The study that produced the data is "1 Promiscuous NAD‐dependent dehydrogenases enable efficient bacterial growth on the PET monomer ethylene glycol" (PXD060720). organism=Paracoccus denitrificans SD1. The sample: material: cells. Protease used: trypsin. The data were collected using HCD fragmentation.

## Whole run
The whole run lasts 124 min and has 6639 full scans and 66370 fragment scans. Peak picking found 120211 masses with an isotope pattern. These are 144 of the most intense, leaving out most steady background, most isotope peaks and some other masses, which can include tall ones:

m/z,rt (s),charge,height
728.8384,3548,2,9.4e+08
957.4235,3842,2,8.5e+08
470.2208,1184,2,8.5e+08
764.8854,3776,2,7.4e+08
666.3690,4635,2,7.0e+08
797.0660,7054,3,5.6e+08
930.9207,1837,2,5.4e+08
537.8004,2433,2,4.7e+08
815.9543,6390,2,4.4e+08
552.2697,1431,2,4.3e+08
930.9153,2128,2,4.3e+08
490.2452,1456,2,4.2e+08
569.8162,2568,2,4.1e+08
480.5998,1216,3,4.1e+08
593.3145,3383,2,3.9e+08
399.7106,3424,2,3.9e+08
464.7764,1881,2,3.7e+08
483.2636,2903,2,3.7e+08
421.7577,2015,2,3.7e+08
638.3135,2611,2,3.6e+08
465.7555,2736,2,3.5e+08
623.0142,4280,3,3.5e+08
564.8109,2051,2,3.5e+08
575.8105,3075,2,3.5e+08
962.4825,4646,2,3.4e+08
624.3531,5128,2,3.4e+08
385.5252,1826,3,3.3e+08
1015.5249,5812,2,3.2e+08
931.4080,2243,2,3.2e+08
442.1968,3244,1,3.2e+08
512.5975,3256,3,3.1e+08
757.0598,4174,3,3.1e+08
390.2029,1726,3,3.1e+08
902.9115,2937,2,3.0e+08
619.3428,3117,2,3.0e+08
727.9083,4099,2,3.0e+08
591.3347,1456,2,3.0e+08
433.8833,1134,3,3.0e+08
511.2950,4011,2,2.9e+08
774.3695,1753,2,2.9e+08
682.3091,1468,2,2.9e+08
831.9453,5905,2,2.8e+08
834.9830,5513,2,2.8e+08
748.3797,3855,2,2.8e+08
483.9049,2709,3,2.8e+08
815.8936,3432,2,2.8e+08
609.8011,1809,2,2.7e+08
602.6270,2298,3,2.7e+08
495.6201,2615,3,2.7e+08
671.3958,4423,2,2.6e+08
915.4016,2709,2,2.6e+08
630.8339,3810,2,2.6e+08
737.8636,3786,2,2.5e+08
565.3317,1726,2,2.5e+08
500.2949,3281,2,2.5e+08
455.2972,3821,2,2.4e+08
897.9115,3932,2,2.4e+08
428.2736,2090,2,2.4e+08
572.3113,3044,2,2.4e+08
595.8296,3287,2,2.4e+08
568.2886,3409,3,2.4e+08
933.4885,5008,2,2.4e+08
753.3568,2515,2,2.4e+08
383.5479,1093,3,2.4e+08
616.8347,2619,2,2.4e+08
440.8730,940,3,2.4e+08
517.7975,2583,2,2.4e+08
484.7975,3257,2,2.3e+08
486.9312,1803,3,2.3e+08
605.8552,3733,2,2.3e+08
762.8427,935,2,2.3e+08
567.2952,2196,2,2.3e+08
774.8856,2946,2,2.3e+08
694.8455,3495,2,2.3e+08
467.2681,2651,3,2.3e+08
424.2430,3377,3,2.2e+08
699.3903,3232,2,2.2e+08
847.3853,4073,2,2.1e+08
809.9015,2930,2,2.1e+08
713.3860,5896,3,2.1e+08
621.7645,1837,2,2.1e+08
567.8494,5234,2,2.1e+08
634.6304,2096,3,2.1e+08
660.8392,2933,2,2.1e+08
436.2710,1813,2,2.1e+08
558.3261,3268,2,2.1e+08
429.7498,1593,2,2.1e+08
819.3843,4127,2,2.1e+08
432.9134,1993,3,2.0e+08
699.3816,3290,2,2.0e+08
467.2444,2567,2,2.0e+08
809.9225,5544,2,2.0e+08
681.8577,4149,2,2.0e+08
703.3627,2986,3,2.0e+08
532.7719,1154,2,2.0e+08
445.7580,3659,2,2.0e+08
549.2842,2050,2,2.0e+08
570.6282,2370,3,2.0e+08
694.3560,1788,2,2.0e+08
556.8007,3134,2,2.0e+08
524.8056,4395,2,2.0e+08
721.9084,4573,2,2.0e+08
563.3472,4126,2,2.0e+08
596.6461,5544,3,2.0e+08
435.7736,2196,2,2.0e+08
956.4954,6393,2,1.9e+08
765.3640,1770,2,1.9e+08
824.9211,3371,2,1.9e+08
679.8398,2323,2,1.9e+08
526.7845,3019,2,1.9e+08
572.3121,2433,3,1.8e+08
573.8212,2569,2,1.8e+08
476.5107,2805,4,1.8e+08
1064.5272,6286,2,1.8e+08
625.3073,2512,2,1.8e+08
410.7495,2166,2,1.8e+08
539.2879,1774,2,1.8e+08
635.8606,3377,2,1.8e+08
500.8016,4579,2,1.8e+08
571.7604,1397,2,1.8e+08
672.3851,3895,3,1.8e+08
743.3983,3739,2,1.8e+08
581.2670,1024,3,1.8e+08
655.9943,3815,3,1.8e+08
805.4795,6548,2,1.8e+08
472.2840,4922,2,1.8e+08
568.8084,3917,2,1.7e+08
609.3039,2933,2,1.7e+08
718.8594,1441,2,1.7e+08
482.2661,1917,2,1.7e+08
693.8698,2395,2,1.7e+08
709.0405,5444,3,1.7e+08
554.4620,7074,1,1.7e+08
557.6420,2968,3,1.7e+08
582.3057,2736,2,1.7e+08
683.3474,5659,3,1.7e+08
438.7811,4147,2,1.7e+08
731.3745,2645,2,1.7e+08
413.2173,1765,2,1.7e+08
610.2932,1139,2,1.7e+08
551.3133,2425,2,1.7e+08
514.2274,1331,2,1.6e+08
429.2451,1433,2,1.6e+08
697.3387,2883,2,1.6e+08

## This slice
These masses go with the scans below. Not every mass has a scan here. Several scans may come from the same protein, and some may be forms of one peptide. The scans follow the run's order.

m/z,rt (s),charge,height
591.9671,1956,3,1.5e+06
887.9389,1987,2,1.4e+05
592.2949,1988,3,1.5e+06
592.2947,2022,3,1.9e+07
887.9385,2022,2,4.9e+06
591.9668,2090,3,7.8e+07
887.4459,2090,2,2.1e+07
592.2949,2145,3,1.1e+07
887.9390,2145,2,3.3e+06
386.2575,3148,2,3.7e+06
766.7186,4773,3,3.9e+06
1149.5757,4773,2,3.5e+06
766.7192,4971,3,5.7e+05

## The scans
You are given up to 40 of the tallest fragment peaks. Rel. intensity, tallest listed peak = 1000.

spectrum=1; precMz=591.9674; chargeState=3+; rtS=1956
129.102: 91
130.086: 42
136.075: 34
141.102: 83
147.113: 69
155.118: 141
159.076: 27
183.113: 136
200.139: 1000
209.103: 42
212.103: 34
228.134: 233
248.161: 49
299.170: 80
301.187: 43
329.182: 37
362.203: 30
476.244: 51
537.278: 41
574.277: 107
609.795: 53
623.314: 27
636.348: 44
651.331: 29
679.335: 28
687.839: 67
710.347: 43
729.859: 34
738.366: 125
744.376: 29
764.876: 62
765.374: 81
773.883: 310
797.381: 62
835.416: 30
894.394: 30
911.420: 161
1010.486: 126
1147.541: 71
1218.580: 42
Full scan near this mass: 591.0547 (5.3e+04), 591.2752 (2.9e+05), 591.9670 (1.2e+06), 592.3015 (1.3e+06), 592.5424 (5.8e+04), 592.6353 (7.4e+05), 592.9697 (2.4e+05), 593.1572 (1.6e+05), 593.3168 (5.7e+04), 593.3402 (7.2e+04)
Best hit: NIATGVAHVNSSFNNTK (prob. 99%)
From: Small ribosomal subunit protein uS11 (rpsK, A1B051)
Ions assigned: 147.113 [y1] | 248.161 [y2] | 362.203 [y3] | 476.244 [y4] | 623.314 [y5] | 710.347 [y6] | 797.381 [y7] | 911.420 [y8] | 1010.486 [y9] | 1147.541 [y10] | 574.277 [y10^2] | 1218.580 [y11] | 609.795 [y11^2] | 687.839 [y13^2] | 738.366 [y14^2] | 773.883 [y15^2] | 228.134 [b2] | 299.170 [b3] | 129.102 [y1-H2O] | 130.086 [y1-NH3] | 894.394 [y8-NH3] | 679.335 [y13-NH3^2] | 729.859 [y14-NH3^2] | 764.876 [y15-H2O^2] | 765.374 [y15-NH3^2] | 200.139 [a2] | 159.076 [internal TG] | 209.103 [internal AH] | 329.182 [internal ATGV]

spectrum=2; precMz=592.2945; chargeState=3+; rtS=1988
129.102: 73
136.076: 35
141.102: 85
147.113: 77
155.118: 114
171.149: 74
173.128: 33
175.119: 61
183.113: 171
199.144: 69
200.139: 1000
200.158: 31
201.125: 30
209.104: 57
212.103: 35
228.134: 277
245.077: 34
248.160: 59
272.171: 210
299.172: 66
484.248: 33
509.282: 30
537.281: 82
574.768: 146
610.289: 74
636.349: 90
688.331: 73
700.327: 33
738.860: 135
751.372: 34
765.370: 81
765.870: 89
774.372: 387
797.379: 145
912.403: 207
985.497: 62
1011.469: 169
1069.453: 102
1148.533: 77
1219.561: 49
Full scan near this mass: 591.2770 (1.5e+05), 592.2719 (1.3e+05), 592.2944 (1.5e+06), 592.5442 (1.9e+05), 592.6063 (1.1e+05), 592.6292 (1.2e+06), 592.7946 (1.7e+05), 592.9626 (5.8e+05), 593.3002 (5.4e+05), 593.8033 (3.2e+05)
Compared with scan 1, this peptide measures about 0.98 Da heavier. Recurring here: that scan's b2, b3, y1, y2 and y7. Shifted by that mass, divided by the ion's charge: scan 1's y8 to 912.403, y9 to 1011.469, y10 to 1148.533, y10^2 to 574.768, y11 to 1219.561.
Best hit: NIATGVAHVN(deam)SSFNNTK (prob. 95%)
From: Small ribosomal subunit protein uS11 (rpsK, A1B051)
Ions assigned: 147.113 [y1] | 248.160 [y2] | 797.379 [y7] | 912.403 [y8] | 1011.469 [y9] | 1148.533 [y10] | 574.768 [y10^2] | 1219.561 [y11] | 610.289 [y11^2] | 688.331 [y13^2] | 738.860 [y14^2] | 774.372 [y15^2] | 228.134 [b2] | 299.172 [b3] | 129.102 [y1-H2O] | 765.370 [y15-H2O^2] | 765.870 [y15-NH3^2] | 200.139 [a2] | 209.104 [internal AH]

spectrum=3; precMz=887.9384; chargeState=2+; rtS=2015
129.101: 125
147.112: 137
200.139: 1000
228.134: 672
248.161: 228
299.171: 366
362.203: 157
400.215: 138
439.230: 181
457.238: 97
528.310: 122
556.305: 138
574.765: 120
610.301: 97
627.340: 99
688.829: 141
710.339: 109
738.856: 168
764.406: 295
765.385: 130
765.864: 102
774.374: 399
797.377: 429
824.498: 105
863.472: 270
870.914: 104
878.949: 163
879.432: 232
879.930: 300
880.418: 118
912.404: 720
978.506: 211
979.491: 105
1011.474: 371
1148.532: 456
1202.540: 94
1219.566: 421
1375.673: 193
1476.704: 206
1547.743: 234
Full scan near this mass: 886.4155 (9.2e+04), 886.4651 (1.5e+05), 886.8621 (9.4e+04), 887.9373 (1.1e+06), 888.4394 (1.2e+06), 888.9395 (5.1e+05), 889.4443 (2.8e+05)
The same neutral mass as scan 2, at another charge and at about the same time. The peaks in common include that scan's y7, y8, y9, y10, y10^2, y11, y14^2 and y15^2.
Best hit: NIATGVAHVN(deam)SSFNNTK (prob. 99%)
From: Small ribosomal subunit protein uS11 (rpsK, A1B051)
Ions assigned: 147.112 [y1] | 248.161 [y2] | 362.203 [y3] | 710.339 [y6] | 797.377 [y7] | 912.404 [y8] | 1011.474 [y9] | 1148.532 [y10] | 574.765 [y10^2] | 1219.566 [y11] | 1476.704 [y14] | 738.856 [y14^2] | 1547.743 [y15] | 774.374 [y15^2] | 228.134 [b2] | 299.171 [b3] | 400.215 [b4] | 457.238 [b5] | 556.305 [b6] | 627.340 [b7] | 764.406 [b8] | 863.472 [b9] | 978.506 [b10] | 129.101 [y1-H2O] | 1202.540 [y11-NH3] | 765.864 [y15-NH3^2] | 439.230 [b5-H2O] | 200.139 [a2] | 528.310 [a6] | 879.432 [prec-NH3^2] | 879.930 [prec-NH3^2 13C]

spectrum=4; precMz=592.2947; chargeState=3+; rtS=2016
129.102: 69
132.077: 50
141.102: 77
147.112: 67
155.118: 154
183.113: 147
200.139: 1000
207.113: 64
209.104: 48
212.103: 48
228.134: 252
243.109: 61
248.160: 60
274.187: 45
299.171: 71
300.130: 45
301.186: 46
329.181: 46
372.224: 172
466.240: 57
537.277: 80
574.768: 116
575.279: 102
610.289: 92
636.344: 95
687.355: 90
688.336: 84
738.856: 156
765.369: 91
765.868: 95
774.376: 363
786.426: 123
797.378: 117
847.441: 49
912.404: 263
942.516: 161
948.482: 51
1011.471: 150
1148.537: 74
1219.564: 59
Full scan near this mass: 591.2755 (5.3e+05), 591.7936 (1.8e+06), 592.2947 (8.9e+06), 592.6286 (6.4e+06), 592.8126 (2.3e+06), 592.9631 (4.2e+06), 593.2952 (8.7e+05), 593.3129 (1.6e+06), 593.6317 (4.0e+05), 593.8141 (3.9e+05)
Same neutral mass as scan 3, at another charge and at about the same time. The peaks in common include that scan's y7, y8, y9, y10, y10^2, y11, y14^2 and y15^2.
Best hit: NIATGVAHVN(deam)SSFNNTK (prob. 90%)
From: Small ribosomal subunit protein uS11 (rpsK, A1B051)
Ions assigned: 147.112 [y1] | 248.160 [y2] | 797.378 [y7] | 912.404 [y8] | 1011.471 [y9] | 1148.537 [y10] | 574.768 [y10^2] | 1219.564 [y11] | 610.289 [y11^2] | 688.336 [y13^2] | 738.856 [y14^2] | 774.376 [y15^2] | 228.134 [b2] | 299.171 [b3] | 129.102 [y1-H2O] | 765.369 [y15-H2O^2] | 765.868 [y15-NH3^2] | 200.139 [a2] | 209.104 [internal AH] | 329.181 [internal ATGV]

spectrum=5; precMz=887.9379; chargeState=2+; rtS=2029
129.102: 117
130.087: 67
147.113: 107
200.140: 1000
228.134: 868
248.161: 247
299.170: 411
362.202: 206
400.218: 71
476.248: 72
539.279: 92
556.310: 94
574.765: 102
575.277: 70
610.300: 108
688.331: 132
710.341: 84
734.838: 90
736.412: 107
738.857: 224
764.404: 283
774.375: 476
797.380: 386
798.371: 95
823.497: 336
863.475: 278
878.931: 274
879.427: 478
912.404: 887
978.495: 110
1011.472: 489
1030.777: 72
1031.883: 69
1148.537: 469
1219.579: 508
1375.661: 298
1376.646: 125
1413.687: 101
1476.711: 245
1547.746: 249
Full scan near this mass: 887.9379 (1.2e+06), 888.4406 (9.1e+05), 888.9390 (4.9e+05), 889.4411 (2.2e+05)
Same neutral mass as scan 2, at another charge. Shared peaks include that scan's y8, y9, y10, y10^2, y11, y13^2, y14^2 and y15^2.
Best hit: NIATGVAHVN(deam)SSFNNTK (prob. 99%)
From: Small ribosomal subunit protein uS11 (rpsK, A1B051)
Ions assigned: 147.113 [y1] | 248.161 [y2] | 362.202 [y3] | 476.248 [y4] | 710.341 [y6] | 797.380 [y7] | 912.404 [y8] | 1011.472 [y9] | 1148.537 [y10] | 574.765 [y10^2] | 1219.579 [y11] | 1375.661 [y13] | 688.331 [y13^2] | 1476.711 [y14] | 738.857 [y14^2] | 1547.746 [y15] | 774.375 [y15^2] | 228.134 [b2] | 299.170 [b3] | 400.218 [b4] | 556.310 [b6] | 764.404 [b8] | 863.475 [b9] | 978.495 [b10] | 1413.687 [b14] | 129.102 [y1-H2O] | 130.087 [y1-NH3] | 539.279 [b6-NH3] | 200.140 [a2] | 736.412 [a8] | 878.931 [prec-H2O^2] | 879.427 [prec-NH3^2]

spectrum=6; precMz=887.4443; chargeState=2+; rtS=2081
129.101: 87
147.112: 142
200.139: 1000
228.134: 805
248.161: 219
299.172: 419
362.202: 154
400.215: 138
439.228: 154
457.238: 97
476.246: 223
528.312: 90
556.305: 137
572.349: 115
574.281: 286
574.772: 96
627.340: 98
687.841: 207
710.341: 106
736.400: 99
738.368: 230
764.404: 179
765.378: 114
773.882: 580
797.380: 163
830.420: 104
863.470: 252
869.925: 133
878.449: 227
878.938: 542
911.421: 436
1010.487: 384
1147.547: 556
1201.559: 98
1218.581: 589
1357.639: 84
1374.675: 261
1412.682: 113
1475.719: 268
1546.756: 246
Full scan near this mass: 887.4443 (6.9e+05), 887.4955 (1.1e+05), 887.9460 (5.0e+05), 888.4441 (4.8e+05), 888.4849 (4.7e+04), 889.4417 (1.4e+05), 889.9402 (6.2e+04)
Same neutral mass as scan 1, at another charge, but 2 min later. Recurring here: scan 1's y8, y9, y10, y10^2, y11, y13^2, y14^2 and y15^2.
Best hit: NIATGVAHVNSSFNNTK (prob. 99%)
From: Small ribosomal subunit protein uS11 (rpsK, A1B051)
Ions assigned: 147.112 [y1] | 248.161 [y2] | 362.202 [y3] | 476.246 [y4] | 710.341 [y6] | 797.380 [y7] | 911.421 [y8] | 1010.487 [y9] | 1147.547 [y10] | 574.281 [y10^2] | 1218.581 [y11] | 1374.675 [y13] | 687.841 [y13^2] | 1475.719 [y14] | 738.368 [y14^2] | 1546.756 [y15] | 773.882 [y15^2] | 830.420 [y16^2] | 228.134 [b2] | 299.172 [b3] | 400.215 [b4] | 457.238 [b5] | 556.305 [b6] | 627.340 [b7] | 764.404 [b8] | 863.470 [b9] | 1412.682 [b14] | 129.101 [y1-H2O] | 1201.559 [y11-NH3] | 1357.639 [y13-NH3] | 765.378 [y15-NH3^2] | 439.228 [b5-H2O] | 200.139 [a2] | 528.312 [a6] | 878.449 [prec-H2O^2] | 878.938 [prec-NH3^2]

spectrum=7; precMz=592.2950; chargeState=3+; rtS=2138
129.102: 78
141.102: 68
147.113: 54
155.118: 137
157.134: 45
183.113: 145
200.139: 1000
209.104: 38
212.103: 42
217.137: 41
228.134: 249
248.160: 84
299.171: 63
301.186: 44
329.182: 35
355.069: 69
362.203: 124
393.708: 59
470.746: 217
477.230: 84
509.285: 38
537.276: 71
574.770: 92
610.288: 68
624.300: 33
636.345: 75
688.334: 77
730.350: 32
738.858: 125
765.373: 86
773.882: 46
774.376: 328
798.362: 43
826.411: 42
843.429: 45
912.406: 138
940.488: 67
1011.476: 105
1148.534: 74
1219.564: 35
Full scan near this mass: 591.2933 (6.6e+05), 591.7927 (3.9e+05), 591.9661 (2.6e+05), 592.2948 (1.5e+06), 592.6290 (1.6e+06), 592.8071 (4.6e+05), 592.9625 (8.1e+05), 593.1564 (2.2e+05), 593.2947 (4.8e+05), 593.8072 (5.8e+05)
Same precursor as scan 4, but 2 min later. A modification may sit on another residue here, which would move the fragments between the two sites. The peaks in common include that scan's y9, y10, y10^2, y11, y11^2, y13^2, y14^2 and y15^2.
Best hit: NIATGVAHVNSSFN(deam)NTK (prob. 90%); or NIATGVAHVNSSFNN(deam)TK (prob. 5%)
The doubt is over which residue is modified.
From: Small ribosomal subunit protein uS11 (rpsK, A1B051)
Ions assigned (top candidate): 147.113 [y1] | 248.160 [y2] | 362.203 [y3] | 477.230 [y4] | 624.300 [y5] | 798.362 [y7] | 912.406 [y8] | 1011.476 [y9] | 1148.534 [y10] | 574.770 [y10^2] | 1219.564 [y11] | 610.288 [y11^2] | 688.334 [y13^2] | 738.858 [y14^2] | 774.376 [y15^2] | 228.134 [b2] | 299.171 [b3] | 129.102 [y1-H2O] | 730.350 [y14-NH3^2] | 765.373 [y15-H2O^2] | 200.139 [a2] | 209.104 [internal AH] | 329.182 [internal ATGV]

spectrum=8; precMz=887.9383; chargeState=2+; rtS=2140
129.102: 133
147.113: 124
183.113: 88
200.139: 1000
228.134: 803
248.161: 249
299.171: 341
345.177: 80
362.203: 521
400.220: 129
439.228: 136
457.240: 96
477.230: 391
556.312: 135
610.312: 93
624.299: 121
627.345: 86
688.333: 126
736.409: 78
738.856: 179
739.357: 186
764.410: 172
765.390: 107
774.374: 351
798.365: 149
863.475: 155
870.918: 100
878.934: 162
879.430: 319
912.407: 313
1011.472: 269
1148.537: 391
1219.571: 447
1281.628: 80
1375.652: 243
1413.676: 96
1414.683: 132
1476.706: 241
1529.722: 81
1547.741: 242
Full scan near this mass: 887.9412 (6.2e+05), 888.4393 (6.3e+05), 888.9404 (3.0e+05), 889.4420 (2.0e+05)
Same precursor as scan 3, but 2 min later. A modification may sit on another residue here, which would move the fragments between the two sites. The peaks in common include scan 3's y8, y9, y10, y11, y14, y14^2, y15 and y15^2.
Best hit: NIATGVAHVNSSFN(deam)NTK (prob. 99%)
From: Small ribosomal subunit protein uS11 (rpsK, A1B051)
Ions assigned: 147.113 [y1] | 248.161 [y2] | 362.203 [y3] | 477.230 [y4] | 624.299 [y5] | 798.365 [y7] | 912.407 [y8] | 1011.472 [y9] | 1148.537 [y10] | 1219.571 [y11] | 1375.652 [y13] | 688.333 [y13^2] | 1476.706 [y14] | 738.856 [y14^2] | 1547.741 [y15] | 774.374 [y15^2] | 228.134 [b2] | 299.171 [b3] | 400.220 [b4] | 457.240 [b5] | 556.312 [b6] | 627.345 [b7] | 764.410 [b8] | 863.475 [b9] | 1413.676 [b14] | 129.102 [y1-H2O] | 345.177 [y3-NH3] | 1529.722 [y15-H2O] | 439.228 [b5-H2O] | 610.312 [b7-NH3] | 1281.628 [b13-NH3] | 200.139 [a2] | 736.409 [a8] | 878.934 [prec-H2O^2] | 879.430 [prec-NH3^2] | 739.357 [y14^2 13C] | 1414.683 [b14 13C]

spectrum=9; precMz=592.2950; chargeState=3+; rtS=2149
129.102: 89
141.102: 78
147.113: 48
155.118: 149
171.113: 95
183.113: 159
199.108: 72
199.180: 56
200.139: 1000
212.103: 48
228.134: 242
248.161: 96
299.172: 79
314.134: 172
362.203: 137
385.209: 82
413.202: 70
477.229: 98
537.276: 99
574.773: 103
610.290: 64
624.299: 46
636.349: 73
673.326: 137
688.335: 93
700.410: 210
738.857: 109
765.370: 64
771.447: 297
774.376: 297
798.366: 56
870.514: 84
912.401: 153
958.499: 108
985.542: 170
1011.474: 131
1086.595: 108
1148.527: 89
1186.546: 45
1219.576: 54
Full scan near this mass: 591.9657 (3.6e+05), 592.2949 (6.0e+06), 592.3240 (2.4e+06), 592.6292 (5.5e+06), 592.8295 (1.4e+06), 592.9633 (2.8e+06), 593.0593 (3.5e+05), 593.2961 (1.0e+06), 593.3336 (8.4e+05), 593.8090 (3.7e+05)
The same precursor as scan 7 and at about the same time. Shared peaks include scan 7's y9, y10, y10^2, y11, y11^2, y13^2, y14^2 and y15^2.
Best hit: NIATGVAHVNSSFN(deam)NTK (prob. 95%); or NIATGVAHVNSSFNN(deam)TK (prob. 5%)
The doubt is over which residue is modified.
From: Small ribosomal subunit protein uS11 (rpsK, A1B051)
Ions assigned (top candidate): 147.113 [y1] | 248.161 [y2] | 362.203 [y3] | 477.229 [y4] | 624.299 [y5] | 798.366 [y7] | 912.401 [y8] | 1011.474 [y9] | 1148.527 [y10] | 574.773 [y10^2] | 1219.576 [y11] | 610.290 [y11^2] | 688.335 [y13^2] | 738.857 [y14^2] | 774.376 [y15^2] | 228.134 [b2] | 299.172 [b3] | 129.102 [y1-H2O] | 765.370 [y15-H2O^2] | 200.139 [a2] | 171.113 [internal VA]

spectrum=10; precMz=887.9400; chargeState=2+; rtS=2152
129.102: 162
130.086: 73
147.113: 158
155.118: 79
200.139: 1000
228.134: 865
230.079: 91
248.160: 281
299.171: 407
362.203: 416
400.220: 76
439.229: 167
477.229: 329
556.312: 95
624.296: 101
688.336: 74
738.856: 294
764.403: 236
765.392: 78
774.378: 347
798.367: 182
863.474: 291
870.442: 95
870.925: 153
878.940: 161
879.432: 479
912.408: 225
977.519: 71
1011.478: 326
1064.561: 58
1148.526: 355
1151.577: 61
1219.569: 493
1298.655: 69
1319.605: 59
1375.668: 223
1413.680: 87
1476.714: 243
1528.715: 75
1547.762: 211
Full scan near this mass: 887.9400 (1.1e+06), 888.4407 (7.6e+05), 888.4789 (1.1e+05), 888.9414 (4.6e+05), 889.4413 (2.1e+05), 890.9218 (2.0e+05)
The same neutral mass as scan 7, at another charge and at about the same time. Recurring here: scan 7's y7, y8, y9, y10, y11, y13^2, y14^2 and y15^2.
Best hit: NIATGVAHVNSSFN(deam)NTK (prob. 98%)
From: Small ribosomal subunit protein uS11 (rpsK, A1B051)
Ions assigned: 147.113 [y1] | 248.160 [y2] | 362.203 [y3] | 477.229 [y4] | 624.296 [y5] | 798.367 [y7] | 912.408 [y8] | 1011.478 [y9] | 1148.526 [y10] | 1219.569 [y11] | 1375.668 [y13] | 688.336 [y13^2] | 1476.714 [y14] | 738.856 [y14^2] | 1547.762 [y15] | 774.378 [y15^2] | 228.134 [b2] | 299.171 [b3] | 400.220 [b4] | 556.312 [b6] | 764.403 [b8] | 863.474 [b9] | 977.519 [b10] | 1064.561 [b11] | 1151.577 [b12] | 1298.655 [b13] | 1413.680 [b14] | 129.102 [y1-H2O] | 130.086 [y1-NH3] | 439.229 [b5-H2O] | 200.139 [a2] | 878.940 [prec-H2O^2] | 879.432 [prec-NH3^2] | 230.079 [internal N(deam)N]

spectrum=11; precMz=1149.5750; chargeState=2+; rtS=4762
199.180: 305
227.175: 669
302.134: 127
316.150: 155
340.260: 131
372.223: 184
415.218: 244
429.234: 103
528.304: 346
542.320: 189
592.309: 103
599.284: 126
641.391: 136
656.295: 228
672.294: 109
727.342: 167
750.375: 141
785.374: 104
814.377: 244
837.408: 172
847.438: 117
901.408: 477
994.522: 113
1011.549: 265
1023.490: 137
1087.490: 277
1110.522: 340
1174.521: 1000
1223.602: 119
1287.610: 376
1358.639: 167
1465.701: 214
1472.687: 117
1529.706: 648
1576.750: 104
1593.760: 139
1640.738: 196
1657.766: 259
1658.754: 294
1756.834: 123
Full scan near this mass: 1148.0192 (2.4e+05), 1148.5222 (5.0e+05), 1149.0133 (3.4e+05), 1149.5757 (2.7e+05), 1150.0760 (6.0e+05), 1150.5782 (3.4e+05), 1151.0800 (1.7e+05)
Best hit: ILISDVQGNAISWSSAGTM(ox)GFK (prob. 99%)
From: Small ribosomal subunit protein uS11 (rpsK, A1B051)
Ions assigned: 599.284 [y5] | 727.342 [y7] | 814.377 [y8] | 901.408 [y9] | 1087.490 [y10] | 1174.521 [y11] | 1287.610 [y12] | 1358.639 [y13] | 1472.687 [y14] | 1529.706 [y15] | 1657.766 [y16] | 1756.834 [y17] | 227.175 [b2] | 340.260 [b3] | 542.320 [b5] | 641.391 [b6] | 1011.549 [b10] | 592.309 [y6-CH4SO] | 750.375 [y8-CH4SO] | 837.408 [y9-CH4SO] | 1023.490 [y10-CH4SO] | 1110.522 [y11-CH4SO] | 1223.602 [y12-CH4SO] | 1465.701 [y15-CH4SO] | 1593.760 [y16-CH4SO] | 1640.738 [y16-NH3] | 994.522 [b10-NH3] | 199.180 [a2] | 302.134 [internal SDV] | 316.150 [internal ISD] | 415.218 [internal ISDV] | 429.234 [internal LISD]

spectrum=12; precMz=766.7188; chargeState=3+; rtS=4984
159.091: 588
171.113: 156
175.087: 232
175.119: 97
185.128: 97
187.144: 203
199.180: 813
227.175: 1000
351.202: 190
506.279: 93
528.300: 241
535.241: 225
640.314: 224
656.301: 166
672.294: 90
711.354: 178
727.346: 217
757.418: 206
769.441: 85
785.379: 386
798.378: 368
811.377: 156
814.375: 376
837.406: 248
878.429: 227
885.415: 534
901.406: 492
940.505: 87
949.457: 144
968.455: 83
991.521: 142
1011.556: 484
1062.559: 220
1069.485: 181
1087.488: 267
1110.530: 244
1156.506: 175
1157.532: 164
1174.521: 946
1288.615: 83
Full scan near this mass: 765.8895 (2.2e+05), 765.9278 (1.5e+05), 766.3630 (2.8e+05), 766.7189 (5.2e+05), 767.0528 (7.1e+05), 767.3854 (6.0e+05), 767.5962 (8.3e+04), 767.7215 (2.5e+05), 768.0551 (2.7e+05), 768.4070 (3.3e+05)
Same neutral mass as scan 11, in a different charge state, but 4 min later. Shared peaks include scan 11's b2, b10, y7, y8, y9, y10 and y11.
Best hit: ILISDVQGNAISWSSAGTM(ox)GFK (prob. 99%)
From: Small ribosomal subunit protein uS11 (rpsK, A1B051)
Ions assigned: 351.202 [y3] | 656.301 [y6] | 727.346 [y7] | 814.375 [y8] | 901.406 [y9] | 1087.488 [y10] | 1174.521 [y11] | 227.175 [b2] | 769.441 [b7] | 940.505 [b9] | 1011.556 [b10] | 837.406 [y9-CH4SO] | 1069.485 [y10-H2O] | 535.241 [y10-H2O^2] | 1156.506 [y11-H2O] | 199.180 [a2] | 185.128 [internal AI] | 159.091 [imm. W]

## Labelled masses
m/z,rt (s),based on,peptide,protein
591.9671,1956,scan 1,NIATGVAHVNSSFNNTK,rpsK
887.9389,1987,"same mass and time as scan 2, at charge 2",NIATGVAHVN(deam)SSFNNTK,rpsK
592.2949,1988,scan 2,NIATGVAHVN(deam)SSFNNTK,rpsK
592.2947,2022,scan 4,NIATGVAHVN(deam)SSFNNTK,rpsK
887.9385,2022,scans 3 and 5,NIATGVAHVN(deam)SSFNNTK,rpsK
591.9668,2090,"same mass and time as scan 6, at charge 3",NIATGVAHVNSSFNNTK,rpsK
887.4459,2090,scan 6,NIATGVAHVNSSFNNTK,rpsK
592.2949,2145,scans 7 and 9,NIATGVAHVNSSFN(deam)NTK (site uncertain),rpsK
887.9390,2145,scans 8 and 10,NIATGVAHVNSSFN(deam)NTK,rpsK
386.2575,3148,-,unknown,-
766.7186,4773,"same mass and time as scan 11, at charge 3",ILISDVQGNAISWSSAGTM(ox)GFK,rpsK
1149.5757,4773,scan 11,ILISDVQGNAISWSSAGTM(ox)GFK,rpsK
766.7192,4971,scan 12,ILISDVQGNAISWSSAGTM(ox)GFK,rpsK

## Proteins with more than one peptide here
- Scans 1, 2, 3, 4, 5, 6, 7, 8, 9, 10, 11 and 12: 2 peptides of Small ribosomal subunit protein uS11 (rpsK, A1B051). These scans cover residues 15-53 of its 129 residues.